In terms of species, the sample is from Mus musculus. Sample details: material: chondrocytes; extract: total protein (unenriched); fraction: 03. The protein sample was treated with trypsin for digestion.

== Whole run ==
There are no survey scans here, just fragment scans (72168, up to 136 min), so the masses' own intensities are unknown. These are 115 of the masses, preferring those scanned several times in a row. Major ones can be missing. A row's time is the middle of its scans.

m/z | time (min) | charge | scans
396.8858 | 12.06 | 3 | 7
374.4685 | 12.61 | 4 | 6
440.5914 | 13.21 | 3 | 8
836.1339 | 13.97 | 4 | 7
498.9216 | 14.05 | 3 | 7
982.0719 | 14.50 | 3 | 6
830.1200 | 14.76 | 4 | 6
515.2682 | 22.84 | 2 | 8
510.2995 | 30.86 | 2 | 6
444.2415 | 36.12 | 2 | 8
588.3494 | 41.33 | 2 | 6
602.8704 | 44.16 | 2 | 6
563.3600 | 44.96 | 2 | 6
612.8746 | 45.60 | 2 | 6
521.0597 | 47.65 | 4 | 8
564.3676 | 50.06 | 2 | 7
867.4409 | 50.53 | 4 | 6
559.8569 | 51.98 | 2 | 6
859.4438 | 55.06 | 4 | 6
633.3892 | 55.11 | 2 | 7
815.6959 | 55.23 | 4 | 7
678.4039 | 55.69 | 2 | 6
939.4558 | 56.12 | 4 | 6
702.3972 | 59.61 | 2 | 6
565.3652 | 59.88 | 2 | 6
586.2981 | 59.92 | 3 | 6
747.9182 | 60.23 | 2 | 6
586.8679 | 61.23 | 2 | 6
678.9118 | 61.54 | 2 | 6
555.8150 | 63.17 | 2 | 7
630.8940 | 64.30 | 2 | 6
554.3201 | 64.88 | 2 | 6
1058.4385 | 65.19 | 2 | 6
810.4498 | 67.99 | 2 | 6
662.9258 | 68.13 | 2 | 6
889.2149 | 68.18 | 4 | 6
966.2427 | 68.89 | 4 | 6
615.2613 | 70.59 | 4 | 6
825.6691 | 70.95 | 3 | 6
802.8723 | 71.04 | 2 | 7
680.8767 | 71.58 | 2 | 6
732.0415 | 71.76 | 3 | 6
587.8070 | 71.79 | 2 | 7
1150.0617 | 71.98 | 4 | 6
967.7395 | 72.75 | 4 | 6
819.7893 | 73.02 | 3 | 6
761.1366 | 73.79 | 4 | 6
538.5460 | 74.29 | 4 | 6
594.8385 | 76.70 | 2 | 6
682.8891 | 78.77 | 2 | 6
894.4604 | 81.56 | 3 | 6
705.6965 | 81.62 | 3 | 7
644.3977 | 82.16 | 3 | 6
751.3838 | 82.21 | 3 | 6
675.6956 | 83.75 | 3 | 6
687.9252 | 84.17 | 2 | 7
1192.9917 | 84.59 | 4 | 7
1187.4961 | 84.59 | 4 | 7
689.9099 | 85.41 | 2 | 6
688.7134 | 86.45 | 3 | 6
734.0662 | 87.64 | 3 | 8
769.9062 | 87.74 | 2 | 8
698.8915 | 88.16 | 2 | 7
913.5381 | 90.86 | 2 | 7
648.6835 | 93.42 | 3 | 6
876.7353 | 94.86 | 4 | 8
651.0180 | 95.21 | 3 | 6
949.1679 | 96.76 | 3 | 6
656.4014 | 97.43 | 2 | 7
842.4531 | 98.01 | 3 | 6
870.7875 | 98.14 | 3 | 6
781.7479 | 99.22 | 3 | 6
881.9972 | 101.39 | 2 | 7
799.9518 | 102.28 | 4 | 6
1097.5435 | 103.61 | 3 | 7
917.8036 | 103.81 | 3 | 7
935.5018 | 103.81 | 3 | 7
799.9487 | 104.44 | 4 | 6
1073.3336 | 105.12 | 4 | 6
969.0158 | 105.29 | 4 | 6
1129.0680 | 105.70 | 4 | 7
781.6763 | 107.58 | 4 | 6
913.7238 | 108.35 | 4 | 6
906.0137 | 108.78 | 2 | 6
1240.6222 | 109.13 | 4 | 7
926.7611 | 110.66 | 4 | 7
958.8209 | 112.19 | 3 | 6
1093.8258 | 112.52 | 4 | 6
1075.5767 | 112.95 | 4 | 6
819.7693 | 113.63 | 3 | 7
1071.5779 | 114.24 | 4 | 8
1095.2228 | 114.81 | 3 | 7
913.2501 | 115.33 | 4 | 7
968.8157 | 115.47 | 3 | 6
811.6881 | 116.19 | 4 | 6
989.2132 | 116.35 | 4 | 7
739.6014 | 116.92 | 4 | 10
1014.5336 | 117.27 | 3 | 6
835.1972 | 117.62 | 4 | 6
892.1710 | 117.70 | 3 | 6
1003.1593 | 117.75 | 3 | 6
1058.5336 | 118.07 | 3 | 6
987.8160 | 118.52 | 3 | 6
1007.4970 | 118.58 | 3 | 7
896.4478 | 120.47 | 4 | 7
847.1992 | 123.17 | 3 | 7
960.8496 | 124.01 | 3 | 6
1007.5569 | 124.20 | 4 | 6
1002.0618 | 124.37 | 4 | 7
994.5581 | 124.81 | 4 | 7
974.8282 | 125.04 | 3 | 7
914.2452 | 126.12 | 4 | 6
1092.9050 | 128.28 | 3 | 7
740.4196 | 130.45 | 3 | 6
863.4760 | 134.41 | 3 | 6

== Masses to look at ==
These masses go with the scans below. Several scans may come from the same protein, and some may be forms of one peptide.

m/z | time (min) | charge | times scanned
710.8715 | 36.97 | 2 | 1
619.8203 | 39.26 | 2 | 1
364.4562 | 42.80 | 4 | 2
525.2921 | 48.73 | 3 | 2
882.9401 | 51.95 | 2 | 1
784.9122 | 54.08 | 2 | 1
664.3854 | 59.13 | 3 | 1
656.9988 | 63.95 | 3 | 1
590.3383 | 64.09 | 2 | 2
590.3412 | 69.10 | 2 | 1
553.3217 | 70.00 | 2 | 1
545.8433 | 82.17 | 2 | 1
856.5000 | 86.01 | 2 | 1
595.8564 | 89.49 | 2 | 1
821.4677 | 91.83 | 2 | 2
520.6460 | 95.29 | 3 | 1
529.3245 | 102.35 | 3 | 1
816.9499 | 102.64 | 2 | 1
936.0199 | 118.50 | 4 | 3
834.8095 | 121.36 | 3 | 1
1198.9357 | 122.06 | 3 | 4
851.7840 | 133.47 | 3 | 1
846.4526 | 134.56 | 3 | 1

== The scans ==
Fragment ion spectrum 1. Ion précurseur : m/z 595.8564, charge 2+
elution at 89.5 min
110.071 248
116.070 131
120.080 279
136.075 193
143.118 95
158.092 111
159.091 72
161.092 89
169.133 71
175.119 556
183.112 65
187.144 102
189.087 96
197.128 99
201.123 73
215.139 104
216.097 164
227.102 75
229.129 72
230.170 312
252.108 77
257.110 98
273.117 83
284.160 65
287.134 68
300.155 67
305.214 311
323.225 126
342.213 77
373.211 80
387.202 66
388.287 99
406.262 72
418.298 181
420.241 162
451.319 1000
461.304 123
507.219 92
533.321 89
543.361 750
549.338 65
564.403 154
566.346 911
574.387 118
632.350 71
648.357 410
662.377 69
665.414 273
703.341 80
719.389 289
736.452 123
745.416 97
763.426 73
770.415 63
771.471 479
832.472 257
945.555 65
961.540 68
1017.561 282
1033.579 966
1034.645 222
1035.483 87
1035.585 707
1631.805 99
Peak annotations: 175.119 = y1 +R, 543.361 = y5, 771.471 = y7 +ID, 420.241 = b1 +[TMTpro]-D, 533.321 = b2 +I, 648.357 = b3 +D, 719.389 = b4 +A, 832.472 = b5 +L, 945.555 = b6 +L, 158.092 = y1-NH3, 229.129 = y2-NH3, 342.213 = y3-NH3, 300.155 = internal IDA, 305.214 = intact tag
What it could be:
- [TMTpro]-DIDALLAR 0.99
From: Guanine nucleotide-binding protein subunit alpha-12 (Gna12, P27600)

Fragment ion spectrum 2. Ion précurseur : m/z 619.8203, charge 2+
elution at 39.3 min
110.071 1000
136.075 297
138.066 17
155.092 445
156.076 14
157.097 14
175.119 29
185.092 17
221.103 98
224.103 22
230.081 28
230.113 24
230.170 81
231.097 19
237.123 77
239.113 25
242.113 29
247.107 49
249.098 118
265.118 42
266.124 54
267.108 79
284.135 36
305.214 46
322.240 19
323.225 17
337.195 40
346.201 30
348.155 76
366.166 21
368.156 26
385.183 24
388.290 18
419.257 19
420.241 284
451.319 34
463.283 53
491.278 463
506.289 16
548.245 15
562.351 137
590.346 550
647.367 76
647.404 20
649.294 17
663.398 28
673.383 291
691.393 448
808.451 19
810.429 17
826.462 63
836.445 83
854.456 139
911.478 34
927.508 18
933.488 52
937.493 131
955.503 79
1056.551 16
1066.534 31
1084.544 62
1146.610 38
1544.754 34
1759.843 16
Peak annotations: no ion series assigned
What it could be: unidentified

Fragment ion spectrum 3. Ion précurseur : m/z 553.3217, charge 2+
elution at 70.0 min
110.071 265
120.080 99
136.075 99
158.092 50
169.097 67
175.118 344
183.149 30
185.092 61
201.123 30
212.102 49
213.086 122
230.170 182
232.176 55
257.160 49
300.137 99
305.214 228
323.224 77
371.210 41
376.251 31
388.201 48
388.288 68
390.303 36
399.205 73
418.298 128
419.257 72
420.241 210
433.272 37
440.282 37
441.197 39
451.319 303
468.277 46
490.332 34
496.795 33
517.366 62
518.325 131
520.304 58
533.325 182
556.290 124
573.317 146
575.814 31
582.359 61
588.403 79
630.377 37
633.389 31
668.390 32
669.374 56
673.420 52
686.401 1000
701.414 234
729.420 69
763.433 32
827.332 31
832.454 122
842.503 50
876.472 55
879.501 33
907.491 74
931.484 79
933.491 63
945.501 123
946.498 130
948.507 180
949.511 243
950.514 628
Peak annotations: 175.118 = y1 +R, 573.317 = y5, 686.401 = y6 +L, 420.241 = b1 +[TMTpro]-D, 533.325 = b2 +L, 630.377 = b3 +P, 701.414 = b4 +A, 832.454 = b5 +M, 158.092 = y1-NH3, 257.160 = y2-NH3, 388.201 = y3-NH3, 556.290 = y5-NH3, 669.374 = y6-NH3, 673.420 = a4, 300.137 = internal PAM, 399.205 = internal PAMV, 305.214 = intact tag
What it could be:
- [TMTpro]-DLPAMVR 0.99
From: E3 ubiquitin-protein ligase listerin (Ltn1, Q6A009)

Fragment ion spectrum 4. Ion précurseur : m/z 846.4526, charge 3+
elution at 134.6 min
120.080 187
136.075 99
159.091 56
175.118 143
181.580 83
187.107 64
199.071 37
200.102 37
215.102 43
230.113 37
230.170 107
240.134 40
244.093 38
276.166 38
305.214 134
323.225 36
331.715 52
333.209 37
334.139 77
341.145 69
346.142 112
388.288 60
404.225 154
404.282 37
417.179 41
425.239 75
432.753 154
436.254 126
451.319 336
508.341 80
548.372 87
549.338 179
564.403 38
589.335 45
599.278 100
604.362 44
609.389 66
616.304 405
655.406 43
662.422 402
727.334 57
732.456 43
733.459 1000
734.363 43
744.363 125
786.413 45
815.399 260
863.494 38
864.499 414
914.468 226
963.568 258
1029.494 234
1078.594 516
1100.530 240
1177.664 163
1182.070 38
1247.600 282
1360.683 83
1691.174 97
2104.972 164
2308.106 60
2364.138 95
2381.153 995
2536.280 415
Peak annotations: 175.118 = y1 +R, 276.166 = y2 +T, 404.225 = y3 +Q, 616.304 = y5 +PD, 744.363 = y6 +Q, 815.399 = y7 +A, 914.468 = y8 +V, 1029.494 = y9 +D, 1100.530 = y10 +A, 1247.600 = y11 +F, 1360.683 = y12 +I, 436.254 = b1 +[TMTpro]-M, 549.338 = b2 +L, 662.422 = b3 +I, 733.459 = b4 +A, 864.499 = b5 +M, 963.568 = b6 +V, 1078.594 = b7 +D, 1177.664 = b8 +V, 599.278 = y5-NH3, 727.334 = y6-NH3, 187.107 = internal VD-CO, 200.102 = internal AQ, 215.102 = internal VD, 230.113 = internal QT, 244.093 = internal DQ, 334.139 = internal FAD, 341.145 = internal QPD, 346.142 = internal MVD, 417.179 = internal AMVD, 120.080 = imm. F, 305.214 = intact tag
What it could be:
- [TMTpro]-MLIAMVDVIFADVAQPDQTR 0.99
From: rRNA 2'-O-methyltransferase fibrillarin (Fbl, P35550)

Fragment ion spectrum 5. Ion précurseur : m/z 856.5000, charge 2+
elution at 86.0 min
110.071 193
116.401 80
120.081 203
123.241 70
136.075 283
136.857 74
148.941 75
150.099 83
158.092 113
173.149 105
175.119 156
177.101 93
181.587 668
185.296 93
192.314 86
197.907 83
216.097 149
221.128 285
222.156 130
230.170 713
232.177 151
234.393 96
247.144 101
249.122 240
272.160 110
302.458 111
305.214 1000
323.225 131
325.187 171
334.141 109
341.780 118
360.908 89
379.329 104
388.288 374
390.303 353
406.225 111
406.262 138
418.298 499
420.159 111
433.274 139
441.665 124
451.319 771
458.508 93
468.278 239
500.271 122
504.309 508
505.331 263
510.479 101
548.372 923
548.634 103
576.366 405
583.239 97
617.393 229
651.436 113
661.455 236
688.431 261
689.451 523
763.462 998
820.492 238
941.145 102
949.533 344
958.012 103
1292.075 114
Peak annotations: 451.319 = y1 +K[TMTpro], 763.462 = y4 +PSQ, 418.298 = b1 +[TMTpro]-I, 505.331 = b2 +S, 576.366 = b3 +A, 689.451 = b4 +L, 820.492 = b5 +M, 949.533 = b6 +E, 390.303 = a1, 548.372 = a3, 661.455 = a4, 272.160 = internal SAL, 305.214 = intact tag
What it could be:
- [TMTpro]-ISALMEPSQK[TMTpro] 0.99
From: Tensin-3 (Tns3, Q5SSZ5)

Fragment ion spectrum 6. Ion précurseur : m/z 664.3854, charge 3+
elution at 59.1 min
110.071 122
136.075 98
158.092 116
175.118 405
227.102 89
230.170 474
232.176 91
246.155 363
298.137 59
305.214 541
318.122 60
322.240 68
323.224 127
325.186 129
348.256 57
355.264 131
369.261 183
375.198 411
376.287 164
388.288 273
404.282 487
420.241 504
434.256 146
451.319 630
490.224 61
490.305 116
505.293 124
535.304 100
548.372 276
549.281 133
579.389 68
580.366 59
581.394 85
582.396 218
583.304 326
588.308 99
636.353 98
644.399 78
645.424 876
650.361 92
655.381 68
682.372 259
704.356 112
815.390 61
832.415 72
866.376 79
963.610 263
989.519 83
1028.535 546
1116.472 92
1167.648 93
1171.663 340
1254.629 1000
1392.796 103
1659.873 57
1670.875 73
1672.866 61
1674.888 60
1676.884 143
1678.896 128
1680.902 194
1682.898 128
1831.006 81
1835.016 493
Peak annotations: 175.118 = y1 +R, 246.155 = y2 +A, 375.198 = y3 +E, 490.224 = y4 +D, 704.356 = y6 +TL, 832.415 = y7 +Q, 1028.535 = y9 +PV, 1254.629 = y11 +PE, 369.261 = b1^2 +[TMTpro]-K[TMTpro], 963.610 = b3 +PE, 580.366 = b5^2 +PV, 644.399 = b6^2 +Q, 158.092 = y1-NH3, 815.390 = y7-NH3, 325.186 = internal PVQ, 305.214 = intact tag
What it could be:
- [TMTpro]-K[TMTpro]PEPVQTLDEAR 0.99
From: WD repeat domain-containing protein 83 (Wdr83, Q9DAJ4)

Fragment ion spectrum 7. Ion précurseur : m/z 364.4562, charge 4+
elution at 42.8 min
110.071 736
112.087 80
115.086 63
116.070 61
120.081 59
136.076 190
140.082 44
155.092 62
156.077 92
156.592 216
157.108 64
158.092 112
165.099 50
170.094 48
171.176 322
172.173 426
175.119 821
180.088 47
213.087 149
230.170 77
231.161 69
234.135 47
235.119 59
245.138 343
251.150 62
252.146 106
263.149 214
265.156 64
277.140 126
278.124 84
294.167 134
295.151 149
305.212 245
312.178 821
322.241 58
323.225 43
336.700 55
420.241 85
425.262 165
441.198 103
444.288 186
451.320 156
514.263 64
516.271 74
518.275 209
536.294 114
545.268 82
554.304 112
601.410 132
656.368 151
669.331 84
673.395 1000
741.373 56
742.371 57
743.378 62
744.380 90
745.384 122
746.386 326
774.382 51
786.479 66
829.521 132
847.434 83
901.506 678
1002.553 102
Peak annotations: 175.119 = y1 +R, 312.178 = y2 +H, 156.592 = y2^2, 425.262 = y3 +I, 554.304 = y4 +E, 669.331 = y5 +D, 231.161 = b1^2 +[TMTpro]-R, 673.395 = b3 +PD, 786.479 = b4 +L, 901.506 = b5 +D, 157.108 = y1-H2O, 158.092 = y1-NH3, 294.167 = y2-H2O, 295.151 = y2-NH3, 536.294 = y4-H2O, 656.368 = b3-NH3, 213.087 = internal PD, 251.150 = internal IH, 441.198 = internal PDLD, 110.071 = imm. H, 112.087 = imm. R-NH3, 305.212 = intact tag
What it could be:
- [TMTpro]-RPDLDEIHR 0.99
From: Zinc finger protein 593 (Znf593, Q9DB42)

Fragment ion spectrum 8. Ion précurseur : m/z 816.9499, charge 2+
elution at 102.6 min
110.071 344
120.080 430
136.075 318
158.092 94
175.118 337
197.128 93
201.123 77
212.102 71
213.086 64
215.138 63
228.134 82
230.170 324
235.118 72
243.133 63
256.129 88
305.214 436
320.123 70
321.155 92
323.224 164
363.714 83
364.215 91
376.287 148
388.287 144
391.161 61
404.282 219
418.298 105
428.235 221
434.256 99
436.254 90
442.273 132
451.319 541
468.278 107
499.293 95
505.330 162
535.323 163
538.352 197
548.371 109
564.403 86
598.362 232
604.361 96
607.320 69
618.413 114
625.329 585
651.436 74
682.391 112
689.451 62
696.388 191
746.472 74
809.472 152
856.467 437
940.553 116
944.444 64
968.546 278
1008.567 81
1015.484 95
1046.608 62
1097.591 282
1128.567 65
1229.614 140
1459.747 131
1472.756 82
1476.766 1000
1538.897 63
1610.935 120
Peak annotations: 175.118 = y1 +R, 625.329 = y5, 944.444 = y8 +GFD, 1015.484 = y9 +A, 1128.567 = y10 +I, 1229.614 = y11 +T, 404.282 = b1 +[TMTpro]-V, 505.330 = b2 +T, 618.413 = b3 +I, 689.451 = b4 +A, 746.472 = b5 +G, 1008.567 = b7 +FD, 158.092 = y1-NH3, 321.155 = y2-NH3, 607.320 = y5-H2O, 376.287 = a1, 320.123 = internal GFD, 391.161 = internal AGFD, 120.080 = imm. F, 136.075 = imm. Y, 305.214 = intact tag
What it could be:
- [TMTpro]-VTIAGFDLSSYR 0.99
From: Protein-tyrosine sulfotransferase 2 (Tpst2, O88856)

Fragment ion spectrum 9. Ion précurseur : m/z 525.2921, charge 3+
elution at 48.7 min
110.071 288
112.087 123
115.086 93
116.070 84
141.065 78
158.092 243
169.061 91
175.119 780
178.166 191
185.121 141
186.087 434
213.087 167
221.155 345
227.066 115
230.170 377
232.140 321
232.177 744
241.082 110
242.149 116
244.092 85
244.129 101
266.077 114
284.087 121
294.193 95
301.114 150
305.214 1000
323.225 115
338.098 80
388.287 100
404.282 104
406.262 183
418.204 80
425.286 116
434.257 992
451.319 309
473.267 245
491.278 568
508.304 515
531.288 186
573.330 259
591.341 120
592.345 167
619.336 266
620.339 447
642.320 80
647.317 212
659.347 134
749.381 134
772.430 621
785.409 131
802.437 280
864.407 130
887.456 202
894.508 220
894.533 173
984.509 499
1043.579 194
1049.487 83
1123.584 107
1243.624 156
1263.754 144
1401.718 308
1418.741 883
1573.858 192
Peak annotations: 175.119 = y1 +R, 418.204 = y3 +QD, 531.288 = y4 +L, 659.347 = y5 +Q, 772.430 = y6 +L, 887.456 = y7 +D, 984.509 = y8 +P, 434.257 = b1 +[TMTpro]-E, 802.437 = b4 +RPD, 1043.579 = b6 +LQ, 158.092 = y1-NH3, 642.320 = y5-NH3, 1123.584 = y9-NH3, 573.330 = b2-NH3, 785.409 = b4-NH3, 406.262 = a1, 1573.858 = precursor, 112.087 = imm. R-NH3, 305.214 = intact tag
What it could be:
- [TMTpro]-ERPDLQLQDR 0.99
From: General transcription factor 3C polypeptide 1 (Gtf3c1, Q8K284)

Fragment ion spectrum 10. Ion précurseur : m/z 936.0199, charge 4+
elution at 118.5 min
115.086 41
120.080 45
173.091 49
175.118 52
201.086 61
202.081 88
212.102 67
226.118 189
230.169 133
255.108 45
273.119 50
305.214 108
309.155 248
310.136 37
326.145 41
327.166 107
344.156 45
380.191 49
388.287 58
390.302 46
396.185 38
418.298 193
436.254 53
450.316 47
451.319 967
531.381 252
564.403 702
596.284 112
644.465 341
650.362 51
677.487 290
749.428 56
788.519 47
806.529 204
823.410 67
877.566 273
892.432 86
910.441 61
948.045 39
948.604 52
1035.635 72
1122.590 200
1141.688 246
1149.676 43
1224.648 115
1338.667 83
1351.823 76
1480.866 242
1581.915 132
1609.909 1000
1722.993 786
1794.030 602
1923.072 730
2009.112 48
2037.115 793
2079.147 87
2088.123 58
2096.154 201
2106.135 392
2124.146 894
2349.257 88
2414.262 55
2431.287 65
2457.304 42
Peak annotations: 451.319 = y1 +K[TMTpro], 564.403 = y2 +L, 677.487 = y3 +L, 806.529 = y4 +E, 877.566 = y5 +A, 948.604 = y6 +A, 1035.635 = y7 +S, 1149.676 = y8 +N, 418.298 = b1 +[TMTpro]-L, 531.381 = b2 +L, 644.465 = b3 +I, 1141.688 = b7, 1351.823 = b9 +PL, 1480.866 = b10 +E, 1609.909 = b11 +E, 1722.993 = b12 +I, 1794.030 = b13 +A, 1923.072 = b14 +E, 2037.115 = b15 +N, 2124.146 = b16 +S, 2349.257 = b18 +PQ, 788.519 = y4-H2O, 1122.590 = y19-NH3^2, 2106.135 = b16-H2O, 390.302 = a1, 1581.915 = a11, 2009.112 = a15, 2096.154 = a16, 173.091 = internal TA, 201.086 = internal AE, 202.081 = internal NS, 226.118 = internal PQ, 255.108 = internal ANS-H2O, 273.119 = internal ANS, 309.155 = internal PQT-H2O, 327.166 = internal PQT, 344.156 = internal AANS, 305.214 = intact tag
What it could be:
- [TMTpro]-LLIPERDPLEEIAENSPQTAANSAAELLK[TMTpro] 0.99
From: Tensin-3 (Tns3, Q5SSZ5)

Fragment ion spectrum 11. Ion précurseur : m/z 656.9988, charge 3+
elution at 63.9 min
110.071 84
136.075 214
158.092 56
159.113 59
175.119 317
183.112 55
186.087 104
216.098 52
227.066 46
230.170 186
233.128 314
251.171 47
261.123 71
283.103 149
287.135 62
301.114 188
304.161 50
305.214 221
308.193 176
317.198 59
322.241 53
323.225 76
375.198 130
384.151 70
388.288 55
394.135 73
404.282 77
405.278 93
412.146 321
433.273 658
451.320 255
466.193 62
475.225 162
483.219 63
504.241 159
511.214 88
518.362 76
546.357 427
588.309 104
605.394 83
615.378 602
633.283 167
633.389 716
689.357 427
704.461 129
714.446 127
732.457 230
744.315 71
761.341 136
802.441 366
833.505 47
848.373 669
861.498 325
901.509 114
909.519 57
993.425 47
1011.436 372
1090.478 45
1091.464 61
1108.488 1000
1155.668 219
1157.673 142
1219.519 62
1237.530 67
Peak annotations: 175.119 = y1 +R, 304.161 = y2 +E, 375.198 = y3 +A, 504.241 = y4 +E, 633.283 = y5 +E, 761.341 = y6 +Q, 848.373 = y7 +S, 1011.436 = y8 +Y, 1108.488 = y9 +P, 1237.530 = y10 +E, 433.273 = b1 +[TMTpro]-Q, 546.357 = b2 +L, 633.389 = b3 +S, 732.457 = b4 +V, 861.498 = b5 +E, 158.092 = y1-NH3, 287.135 = y2-NH3, 744.315 = y6-NH3, 993.425 = y8-H2O, 1090.478 = y9-H2O, 1091.464 = y9-NH3, 1219.519 = y10-H2O, 615.378 = b3-H2O, 714.446 = b4-H2O, 405.278 = a1, 518.362 = a2, 605.394 = a3, 704.461 = a4, 833.505 = a5, 216.098 = internal SQ, 233.128 = internal PY-CO, 261.123 = internal PY, 136.075 = imm. Y, 305.214 = intact tag
What it could be:
- [TMTpro]-QLSVEPYSQEEAER 0.99
From: Zinc finger protein 593 (Znf593, Q9DB42)

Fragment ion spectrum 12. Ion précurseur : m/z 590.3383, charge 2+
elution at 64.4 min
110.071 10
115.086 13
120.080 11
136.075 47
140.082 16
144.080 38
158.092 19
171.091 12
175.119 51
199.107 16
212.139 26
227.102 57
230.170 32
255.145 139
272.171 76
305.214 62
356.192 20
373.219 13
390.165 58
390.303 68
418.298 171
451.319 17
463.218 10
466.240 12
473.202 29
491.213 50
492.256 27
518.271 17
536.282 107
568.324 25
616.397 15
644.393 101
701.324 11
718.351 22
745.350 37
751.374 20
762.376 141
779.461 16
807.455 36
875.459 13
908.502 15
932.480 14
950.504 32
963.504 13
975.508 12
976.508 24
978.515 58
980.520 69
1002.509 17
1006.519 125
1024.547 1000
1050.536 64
Peak annotations: 175.119 = y1 +R, 272.171 = y2 +P, 373.219 = y3 +T, 536.282 = y4 +Y, 762.376 = y6 +PE, 418.298 = b1 +[TMTpro]-L, 644.393 = b3 +PE, 807.455 = b4 +Y, 908.502 = b5 +T, 158.092 = y1-NH3, 255.145 = y2-NH3, 356.192 = y3-NH3, 518.271 = y4-H2O, 745.350 = y6-NH3, 390.303 = a1, 616.397 = a3, 779.461 = a4, 390.165 = internal PEY, 491.213 = internal PEYT, 136.075 = imm. Y, 305.214 = intact tag
What it could be:
- [TMTpro]-LPEYTPR 0.99
From: Protein RCC2 (Rcc2, Q8BK67)

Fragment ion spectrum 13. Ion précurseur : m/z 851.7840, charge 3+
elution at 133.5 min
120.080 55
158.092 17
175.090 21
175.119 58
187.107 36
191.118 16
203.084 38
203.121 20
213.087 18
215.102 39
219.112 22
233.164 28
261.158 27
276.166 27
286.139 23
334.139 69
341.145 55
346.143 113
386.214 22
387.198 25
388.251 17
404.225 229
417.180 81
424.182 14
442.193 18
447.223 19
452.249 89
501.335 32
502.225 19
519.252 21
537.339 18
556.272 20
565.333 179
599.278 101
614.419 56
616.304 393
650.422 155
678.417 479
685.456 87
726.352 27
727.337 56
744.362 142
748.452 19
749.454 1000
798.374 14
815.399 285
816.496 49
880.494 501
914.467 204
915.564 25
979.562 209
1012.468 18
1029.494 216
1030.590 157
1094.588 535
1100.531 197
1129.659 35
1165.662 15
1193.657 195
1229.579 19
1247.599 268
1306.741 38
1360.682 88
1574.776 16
Against scan 4, the neutral mass is about 15.99 Da heavier. Recurring here: scan 4's y5, y6, y7, y8, y9, y10, y11 and y12. Shifted by that mass: that scan's b1 to 452.249, b2 to 565.333, b3 to 678.417, b4 to 749.454, b5 to 880.494.
Peak annotations: 175.119 = y1 +R, 276.166 = y2 +T, 404.225 = y3 +Q, 519.252 = y4 +D, 616.304 = y5 +P, 744.362 = y6 +Q, 815.399 = y7 +A, 914.467 = y8 +V, 1029.494 = y9 +D, 1100.531 = y10 +A, 1247.599 = y11 +F, 1360.682 = y12 +I, 1574.776 = y14 +DV, 452.249 = b1 +[TMTpro]-M[Oxidation], 565.333 = b2 +L, 678.417 = b3 +I, 749.454 = b4 +A, 880.494 = b5 +M, 979.562 = b6 +V, 1094.588 = b7 +D, 1193.657 = b8 +V, 1306.741 = b9 +I, 158.092 = y1-NH3, 386.214 = y3-H2O, 387.198 = y3-NH3, 502.225 = y4-NH3, 599.278 = y5-NH3, 726.352 = y6-H2O, 727.337 = y6-NH3, 798.374 = y7-NH3, 1012.468 = y9-NH3, 1229.579 = y11-H2O, 501.335 = b2-CH4SO, 614.419 = b3-CH4SO, 685.456 = b4-CH4SO, 816.496 = b5-CH4SO, 915.564 = b6-CH4SO, 1030.590 = b7-CH4SO, 1129.659 = b8-CH4SO, 537.339 = a2, 650.422 = a3, 1165.662 = a8, 175.090 = internal AM-CO, 187.107 = internal VD-CO, 191.118 = internal FA-CO, 203.084 = internal AM, 213.087 = internal PD, 215.102 = internal VD, 219.112 = internal FA, 233.164 = internal IF-CO, 261.158 = internal IF, 286.139 = internal ADV, 334.139 = internal FAD, 341.145 = internal QPD, 346.143 = internal MVD, 417.180 = internal AMVD, 442.193 = internal PDQT, 447.223 = internal IFAD, 120.080 = imm. F
What it could be:
- [TMTpro]-M[Oxidation]LIAMVDVIFADVAQPDQTR 0.99
From: rRNA 2'-O-methyltransferase fibrillarin (Fbl, P35550)

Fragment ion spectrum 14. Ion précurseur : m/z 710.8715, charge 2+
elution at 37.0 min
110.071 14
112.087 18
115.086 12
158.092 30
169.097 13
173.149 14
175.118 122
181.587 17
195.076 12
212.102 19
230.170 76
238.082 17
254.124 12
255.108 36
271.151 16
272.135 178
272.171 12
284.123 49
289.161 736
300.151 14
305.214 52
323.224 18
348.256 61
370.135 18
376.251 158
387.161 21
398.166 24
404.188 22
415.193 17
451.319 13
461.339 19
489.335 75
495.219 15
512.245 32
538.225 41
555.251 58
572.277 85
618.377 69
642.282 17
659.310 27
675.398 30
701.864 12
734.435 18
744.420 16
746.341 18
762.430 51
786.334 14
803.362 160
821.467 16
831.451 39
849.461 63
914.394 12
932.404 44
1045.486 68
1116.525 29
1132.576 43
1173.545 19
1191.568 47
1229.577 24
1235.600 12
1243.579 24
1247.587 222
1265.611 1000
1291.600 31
Peak annotations: 175.118 = y1 +R, 289.161 = y2 +N, 404.188 = y3 +D, 572.277 = y5 +PA, 659.310 = y6 +S, 746.341 = y7 +S, 803.362 = y8 +G, 932.404 = y9 +E, 1045.486 = y10 +I, 376.251 = b1 +[TMTpro]-A, 489.335 = b2 +I, 618.377 = b3 +E, 675.398 = b4 +G, 762.430 = b5 +S, 849.461 = b6 +S, 1132.576 = b9 +PAD, 158.092 = y1-NH3, 271.151 = y2-H2O, 272.135 = y2-NH3, 387.161 = y3-NH3, 555.251 = y5-NH3, 642.282 = y6-NH3, 786.334 = y8-NH3, 914.394 = y9-H2O, 744.420 = b5-H2O, 831.451 = b6-H2O, 348.256 = a1, 461.339 = a2, 734.435 = a5, 821.467 = a6, 701.864 = precursor-H2O^2, 169.097 = internal PA, 284.123 = internal PAD, 398.166 = internal PADN, 112.087 = imm. R-NH3, 305.214 = intact tag
What it could be:
- [TMTpro]-AIEGSSPADNR 0.99
From: Phosphatidylinositol-3,5-bisphosphate 3-phosphatase MTMR6 (Mtmr6, Q8VE11)

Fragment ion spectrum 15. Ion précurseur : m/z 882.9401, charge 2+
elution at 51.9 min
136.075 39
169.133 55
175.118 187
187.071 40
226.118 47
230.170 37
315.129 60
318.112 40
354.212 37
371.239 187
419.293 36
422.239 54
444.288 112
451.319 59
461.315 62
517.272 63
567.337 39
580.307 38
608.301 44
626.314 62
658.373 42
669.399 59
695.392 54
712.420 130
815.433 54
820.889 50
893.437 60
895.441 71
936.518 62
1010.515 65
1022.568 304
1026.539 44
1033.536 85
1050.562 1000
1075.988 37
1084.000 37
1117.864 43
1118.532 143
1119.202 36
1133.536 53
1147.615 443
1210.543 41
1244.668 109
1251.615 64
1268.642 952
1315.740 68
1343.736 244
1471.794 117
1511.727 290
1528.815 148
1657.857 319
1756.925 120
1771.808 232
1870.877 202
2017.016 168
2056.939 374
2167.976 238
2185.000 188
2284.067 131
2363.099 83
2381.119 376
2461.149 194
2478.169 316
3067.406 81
Peak annotations: no ion series assigned
What it could be: no confident match

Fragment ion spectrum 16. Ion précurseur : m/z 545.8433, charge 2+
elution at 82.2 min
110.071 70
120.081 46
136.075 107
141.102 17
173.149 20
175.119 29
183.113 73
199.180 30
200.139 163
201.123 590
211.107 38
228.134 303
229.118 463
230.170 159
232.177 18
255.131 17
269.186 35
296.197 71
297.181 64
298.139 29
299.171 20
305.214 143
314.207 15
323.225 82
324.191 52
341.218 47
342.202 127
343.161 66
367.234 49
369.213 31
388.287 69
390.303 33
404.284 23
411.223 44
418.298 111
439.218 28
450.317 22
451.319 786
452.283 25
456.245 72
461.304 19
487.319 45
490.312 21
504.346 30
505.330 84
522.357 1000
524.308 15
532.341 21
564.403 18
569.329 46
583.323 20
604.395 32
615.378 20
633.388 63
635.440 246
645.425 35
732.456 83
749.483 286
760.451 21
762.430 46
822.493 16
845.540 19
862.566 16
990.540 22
Peak annotations: 451.319 = y1 +K[TMTpro], 522.357 = y2 +A, 635.440 = y3 +L, 749.483 = y4 +N, 862.566 = y5 +I, 229.118 = b2 +DL, 342.202 = b3 +I, 456.245 = b4 +N, 569.329 = b5 +L, 504.346 = y2-H2O, 505.330 = y2-NH3, 732.456 = y4-NH3, 845.540 = y5-NH3, 211.107 = b2-H2O, 324.191 = b3-H2O, 439.218 = b4-NH3, 201.123 = a2, 314.207 = a3, 200.139 = internal IN-CO, 228.134 = internal IN, 299.171 = internal NLA, 341.218 = internal LIN, 305.214 = intact tag
What it could be:
- DLINLAK[TMTpro] 0.98
From: rRNA 2'-O-methyltransferase fibrillarin (Fbl, P35550)

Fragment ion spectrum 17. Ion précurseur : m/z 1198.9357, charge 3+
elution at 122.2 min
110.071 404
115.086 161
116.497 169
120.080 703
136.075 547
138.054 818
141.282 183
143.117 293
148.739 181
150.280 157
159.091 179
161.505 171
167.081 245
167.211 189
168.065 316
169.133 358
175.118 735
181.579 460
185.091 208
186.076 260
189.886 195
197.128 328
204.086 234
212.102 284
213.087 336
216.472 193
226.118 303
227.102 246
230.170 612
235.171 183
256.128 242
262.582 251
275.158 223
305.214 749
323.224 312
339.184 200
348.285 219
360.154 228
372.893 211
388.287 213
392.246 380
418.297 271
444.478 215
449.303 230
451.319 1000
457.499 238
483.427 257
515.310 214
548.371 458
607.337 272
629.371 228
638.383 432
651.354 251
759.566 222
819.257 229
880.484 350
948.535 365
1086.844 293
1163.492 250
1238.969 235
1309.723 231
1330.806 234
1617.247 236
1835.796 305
Peak annotations: no ion series assigned
What it could be: none found

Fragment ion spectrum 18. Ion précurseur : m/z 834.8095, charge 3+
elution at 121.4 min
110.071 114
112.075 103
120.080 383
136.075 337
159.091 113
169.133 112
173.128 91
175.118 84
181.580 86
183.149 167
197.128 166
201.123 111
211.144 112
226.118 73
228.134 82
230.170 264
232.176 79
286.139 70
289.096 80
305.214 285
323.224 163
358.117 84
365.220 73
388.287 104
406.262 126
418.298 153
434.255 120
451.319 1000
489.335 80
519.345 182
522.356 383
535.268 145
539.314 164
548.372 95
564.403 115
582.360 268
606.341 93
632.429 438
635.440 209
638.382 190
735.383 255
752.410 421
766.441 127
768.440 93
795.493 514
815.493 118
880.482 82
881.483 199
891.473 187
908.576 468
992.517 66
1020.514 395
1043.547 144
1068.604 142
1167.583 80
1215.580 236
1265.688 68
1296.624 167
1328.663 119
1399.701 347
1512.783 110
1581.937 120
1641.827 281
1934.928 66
Peak annotations: 451.319 = y1 +K[TMTpro], 522.356 = y2 +A, 635.440 = y3 +L, 406.262 = b1 +[TMTpro]-T, 519.345 = b2 +L, 632.429 = b3 +L, 795.493 = b4 +Y, 908.576 = b5 +L, 1068.604 = b6 +C[Carbamidomethyl], 1265.688 = b8-H2O, 136.075 = imm. Y, 305.214 = intact tag
What it could be:
- [TMTpro]-TLLYLC[Carbamidomethyl]QSLEDVQLAK[TMTpro] 0.99
From: Pentatricopeptide repeat-containing protein 2, mitochondrial (Ptcd2, Q8R3K3)

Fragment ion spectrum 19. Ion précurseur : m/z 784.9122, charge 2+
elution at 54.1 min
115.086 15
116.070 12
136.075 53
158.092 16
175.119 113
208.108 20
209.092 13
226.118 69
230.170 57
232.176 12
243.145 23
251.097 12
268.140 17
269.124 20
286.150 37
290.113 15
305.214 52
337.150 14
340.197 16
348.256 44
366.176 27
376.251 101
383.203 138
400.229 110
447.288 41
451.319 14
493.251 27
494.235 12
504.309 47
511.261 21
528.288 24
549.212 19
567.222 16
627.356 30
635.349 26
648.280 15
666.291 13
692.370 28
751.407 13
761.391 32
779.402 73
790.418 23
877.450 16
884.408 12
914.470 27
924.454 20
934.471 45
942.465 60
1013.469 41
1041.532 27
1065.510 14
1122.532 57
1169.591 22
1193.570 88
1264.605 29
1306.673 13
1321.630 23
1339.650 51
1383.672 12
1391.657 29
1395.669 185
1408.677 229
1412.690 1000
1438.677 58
Peak annotations: 175.119 = y1 +R, 400.229 = y3 +PQ, 528.288 = y4 +Q, 627.356 = y5 +V, 790.418 = y6 +Y, 877.450 = y7 +S, 934.471 = y8 +G, 1065.510 = y9 +M, 1122.532 = y10 +G, 1193.570 = y11 +A, 376.251 = b1 +[TMTpro]-A, 447.288 = b2 +A, 504.309 = b3 +G, 635.349 = b4 +M, 692.370 = b5 +G, 779.402 = b6 +S, 942.465 = b7 +Y, 1041.532 = b8 +V, 1169.591 = b9 +Q, 158.092 = y1-NH3, 286.150 = y2-NH3, 383.203 = y3-NH3, 511.261 = y4-NH3, 761.391 = b6-H2O, 924.454 = b7-H2O, 348.256 = a1, 751.407 = a6, 914.470 = a7, 136.075 = imm. Y, 305.214 = intact tag
What it could be:
- [TMTpro]-AAGMGSYVQPQR 0.99
From: Zinc finger protein 593 (Znf593, Q9DB42)

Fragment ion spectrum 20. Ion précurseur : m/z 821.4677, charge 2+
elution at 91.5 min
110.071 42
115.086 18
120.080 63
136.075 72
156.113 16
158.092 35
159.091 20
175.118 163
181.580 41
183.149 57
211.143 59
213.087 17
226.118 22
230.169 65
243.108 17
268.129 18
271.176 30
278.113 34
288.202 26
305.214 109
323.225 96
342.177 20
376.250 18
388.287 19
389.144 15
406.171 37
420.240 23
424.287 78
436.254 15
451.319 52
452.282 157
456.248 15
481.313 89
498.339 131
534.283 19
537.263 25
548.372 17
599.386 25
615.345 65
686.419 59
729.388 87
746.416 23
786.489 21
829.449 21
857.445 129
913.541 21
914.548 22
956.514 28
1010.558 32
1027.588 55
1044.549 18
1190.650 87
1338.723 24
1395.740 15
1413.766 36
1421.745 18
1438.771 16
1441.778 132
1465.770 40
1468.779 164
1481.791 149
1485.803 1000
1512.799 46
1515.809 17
Peak annotations: 175.118 = y1 +R, 288.202 = y2 +L, 498.339 = y4 +PL, 599.386 = y5 +T, 686.419 = y6 +S, 913.541 = y8 +QV, 1027.588 = y9 +N, 1190.650 = y10 +Y, 452.282 = b1 +[TMTpro]-F, 615.345 = b2 +Y, 729.388 = b3 +N, 857.445 = b4 +Q, 956.514 = b5 +V, 158.092 = y1-NH3, 271.176 = y2-NH3, 481.313 = y4-NH3, 1010.558 = y9-NH3, 424.287 = a1, 829.449 = a4, 342.177 = internal NQV, 406.171 = internal YNQ, 120.080 = imm. F, 136.075 = imm. Y, 305.214 = intact tag, 914.548 = y8+i
What it could be:
- [TMTpro]-FYNQVSTPLLR 0.99
From: Inter-alpha-trypsin inhibitor heavy chain H2 (Itih2, Q61703)

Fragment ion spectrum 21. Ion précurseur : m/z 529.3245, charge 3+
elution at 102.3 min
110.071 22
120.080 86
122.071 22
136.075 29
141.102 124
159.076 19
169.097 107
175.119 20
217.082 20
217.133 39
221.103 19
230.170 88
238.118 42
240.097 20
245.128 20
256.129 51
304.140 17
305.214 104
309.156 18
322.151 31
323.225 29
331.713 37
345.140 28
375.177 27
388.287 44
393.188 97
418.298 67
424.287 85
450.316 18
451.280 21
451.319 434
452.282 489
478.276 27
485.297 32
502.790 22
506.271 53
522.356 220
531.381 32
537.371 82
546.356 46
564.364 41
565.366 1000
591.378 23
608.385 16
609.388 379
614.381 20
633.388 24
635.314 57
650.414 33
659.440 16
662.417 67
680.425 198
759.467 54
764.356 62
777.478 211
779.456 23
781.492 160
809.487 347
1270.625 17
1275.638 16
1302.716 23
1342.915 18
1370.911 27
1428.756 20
Peak annotations: 451.319 = y1 +K[TMTpro], 522.356 = y2 +A, 609.388 = y3 +S, 680.425 = y4 +A, 777.478 = y5 +P, 452.282 = b1 +[TMTpro]-F, 565.366 = b2 +I, 662.417 = b3 +P, 809.487 = b4 +F, 591.378 = y3-H2O, 331.713 = y4-H2O^2, 759.467 = y5-H2O, 502.790 = y7-NH3^2, 424.287 = a1, 537.371 = a2, 781.492 = a4, 141.102 = internal PA-CO, 159.076 = internal AS, 169.097 = internal PA, 217.133 = internal PF-CO, 238.118 = internal PAS-H2O, 245.128 = internal PF, 256.129 = internal PAS, 120.080 = imm. F, 305.214 = intact tag
What it could be:
- [TMTpro]-FIPFPASAK[TMTpro] 0.99
From: Tapasin (Tapbp, Q9R233)

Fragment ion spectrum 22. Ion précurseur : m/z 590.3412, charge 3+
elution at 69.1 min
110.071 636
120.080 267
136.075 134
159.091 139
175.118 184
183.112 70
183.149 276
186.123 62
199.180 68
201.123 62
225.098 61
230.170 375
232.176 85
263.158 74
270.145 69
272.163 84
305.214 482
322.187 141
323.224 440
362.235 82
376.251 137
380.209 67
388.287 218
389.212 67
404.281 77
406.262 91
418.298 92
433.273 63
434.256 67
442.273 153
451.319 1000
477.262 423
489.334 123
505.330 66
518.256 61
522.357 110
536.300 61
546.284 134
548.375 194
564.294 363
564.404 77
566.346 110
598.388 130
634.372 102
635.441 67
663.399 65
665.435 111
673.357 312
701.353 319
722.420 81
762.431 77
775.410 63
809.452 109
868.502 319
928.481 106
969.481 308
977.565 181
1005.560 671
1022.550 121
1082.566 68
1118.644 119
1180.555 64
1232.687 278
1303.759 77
Peak annotations: 451.319 = y1 +K[TMTpro], 522.357 = y2 +A, 635.441 = y3 +L, 442.273 = b1 +[TMTpro]-H, 272.163 = b2^2 +T, 389.212 = b4^2 +FS, 518.256 = b6^2 +EE, 505.330 = y2-NH3, 263.158 = b2-H2O^2, 380.209 = b4-H2O^2, 110.071 = imm. H, 120.080 = imm. F, 305.214 = intact tag
What it could be:
- [TMTpro]-HTFSEEVLAK[TMTpro] 0.99
From: Pentatricopeptide repeat-containing protein 2, mitochondrial (Ptcd2, Q8R3K3)

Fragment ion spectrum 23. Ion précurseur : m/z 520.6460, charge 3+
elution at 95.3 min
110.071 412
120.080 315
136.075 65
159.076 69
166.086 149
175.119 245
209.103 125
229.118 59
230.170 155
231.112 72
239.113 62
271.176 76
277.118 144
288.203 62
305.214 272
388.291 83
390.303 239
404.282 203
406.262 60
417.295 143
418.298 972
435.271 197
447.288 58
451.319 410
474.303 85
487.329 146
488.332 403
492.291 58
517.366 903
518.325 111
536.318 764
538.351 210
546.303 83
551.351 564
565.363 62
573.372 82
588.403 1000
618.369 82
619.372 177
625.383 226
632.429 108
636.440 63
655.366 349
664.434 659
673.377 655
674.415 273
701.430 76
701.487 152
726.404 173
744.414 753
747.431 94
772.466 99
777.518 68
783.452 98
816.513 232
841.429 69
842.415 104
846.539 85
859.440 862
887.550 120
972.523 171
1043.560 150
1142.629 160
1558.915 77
Peak annotations: 175.119 = y1 +R, 288.203 = y2 +L, 435.271 = y3 +F, 536.318 = y4 +T, 673.377 = y5 +H, 744.414 = y6 +A, 859.440 = y7 +N[Deamidated], 972.523 = y8 +L, 1043.560 = y9 +A, 1142.629 = y10 +V, 418.298 = b1 +[TMTpro]-I, 517.366 = b2 +V, 588.403 = b3 +A, 701.487 = b4 +L, 816.513 = b5 +N[Deamidated], 887.550 = b6 +A, 271.176 = y2-NH3, 655.366 = y5-H2O, 726.404 = y6-H2O, 841.429 = y7-H2O, 842.415 = y7-NH3, 390.303 = a1, 209.103 = internal AH, 229.118 = internal LN[Deamidated], 239.113 = internal HT, 110.071 = imm. H, 120.080 = imm. F, 305.214 = intact tag
What it could be:
- [TMTpro]-IVALN[Deamidated]AHTFLR 0.99
From: rRNA 2'-O-methyltransferase fibrillarin (Fbl, P35550) (or a close relative)

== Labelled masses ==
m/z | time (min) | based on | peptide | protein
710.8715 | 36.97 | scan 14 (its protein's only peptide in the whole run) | [TMTpro]-AIEGSSPADNR | Mtmr6 (rests on one peptide)
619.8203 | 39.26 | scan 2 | no label | -
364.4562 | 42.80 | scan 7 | [TMTpro]-RPDLDEIHR | Znf593
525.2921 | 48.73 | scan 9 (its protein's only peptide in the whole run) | [TMTpro]-ERPDLQLQDR | Gtf3c1 (rests on one peptide)
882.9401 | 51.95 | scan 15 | no label | -
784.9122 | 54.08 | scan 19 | [TMTpro]-AAGMGSYVQPQR | Znf593
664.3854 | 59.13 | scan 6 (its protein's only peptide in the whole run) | [TMTpro]-K[TMTpro]PEPVQTLDEAR | Wdr83 (rests on one peptide)
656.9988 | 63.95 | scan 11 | [TMTpro]-QLSVEPYSQEEAER | Znf593
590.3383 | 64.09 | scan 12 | [TMTpro]-LPEYTPR | Rcc2
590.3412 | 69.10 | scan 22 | [TMTpro]-HTFSEEVLAK[TMTpro] | Ptcd2
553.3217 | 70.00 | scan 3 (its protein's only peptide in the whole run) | [TMTpro]-DLPAMVR | Ltn1 (rests on one peptide)
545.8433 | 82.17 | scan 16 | DLINLAK[TMTpro] | Fbl
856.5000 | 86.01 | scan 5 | [TMTpro]-ISALMEPSQK[TMTpro] | Tns3
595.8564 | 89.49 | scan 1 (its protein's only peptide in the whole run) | [TMTpro]-DIDALLAR | Gna12 (rests on one peptide)
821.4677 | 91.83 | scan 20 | [TMTpro]-FYNQVSTPLLR | Itih2
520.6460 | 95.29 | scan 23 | [TMTpro]-IVALN[Deamidated]AHTFLR | Fbl (or a close relative)
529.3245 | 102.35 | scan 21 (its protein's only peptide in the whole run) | [TMTpro]-FIPFPASAK[TMTpro] | Tapbp (rests on one peptide)
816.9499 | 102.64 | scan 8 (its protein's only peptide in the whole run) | [TMTpro]-VTIAGFDLSSYR | Tpst2 (rests on one peptide)
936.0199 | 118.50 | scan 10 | [TMTpro]-LLIPERDPLEEIAENSPQTAANSAAELLK[TMTpro] | Tns3
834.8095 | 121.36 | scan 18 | [TMTpro]-TLLYLC[Carbamidomethyl]QSLEDVQLAK[TMTpro] | Ptcd2
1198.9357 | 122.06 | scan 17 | no label | -
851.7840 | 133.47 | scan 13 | [TMTpro]-M[Oxidation]LIAMVDVIFADVAQPDQTR | Fbl
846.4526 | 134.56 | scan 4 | [TMTpro]-MLIAMVDVIFADVAQPDQTR | Fbl

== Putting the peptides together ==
- Scans 4, 13, 16 and 23: 3 peptides of rRNA 2'-O-methyltransferase fibrillarin (Fbl, P35550). These scans cover residues 205-211 and 231-261 of its 327 residues. 1 of the peptides could also come from a close relative.
- Scans 5 and 10: 2 peptides of Tensin-3 (Tns3, Q5SSZ5). These scans cover residues 148-157 and 1273-1301 of its 1440 residues.
- Scans 7, 11 and 19: 3 peptides of Zinc finger protein 593 (Znf593, Q9DB42). These scans cover residues 25-33 and 91-116 of its 134 residues.
- Scans 18 and 22: 2 peptides of Pentatricopeptide repeat-containing protein 2, mitochondrial (Ptcd2, Q8R3K3). These scans cover residues 90-105 and 301-310 of its 381 residues.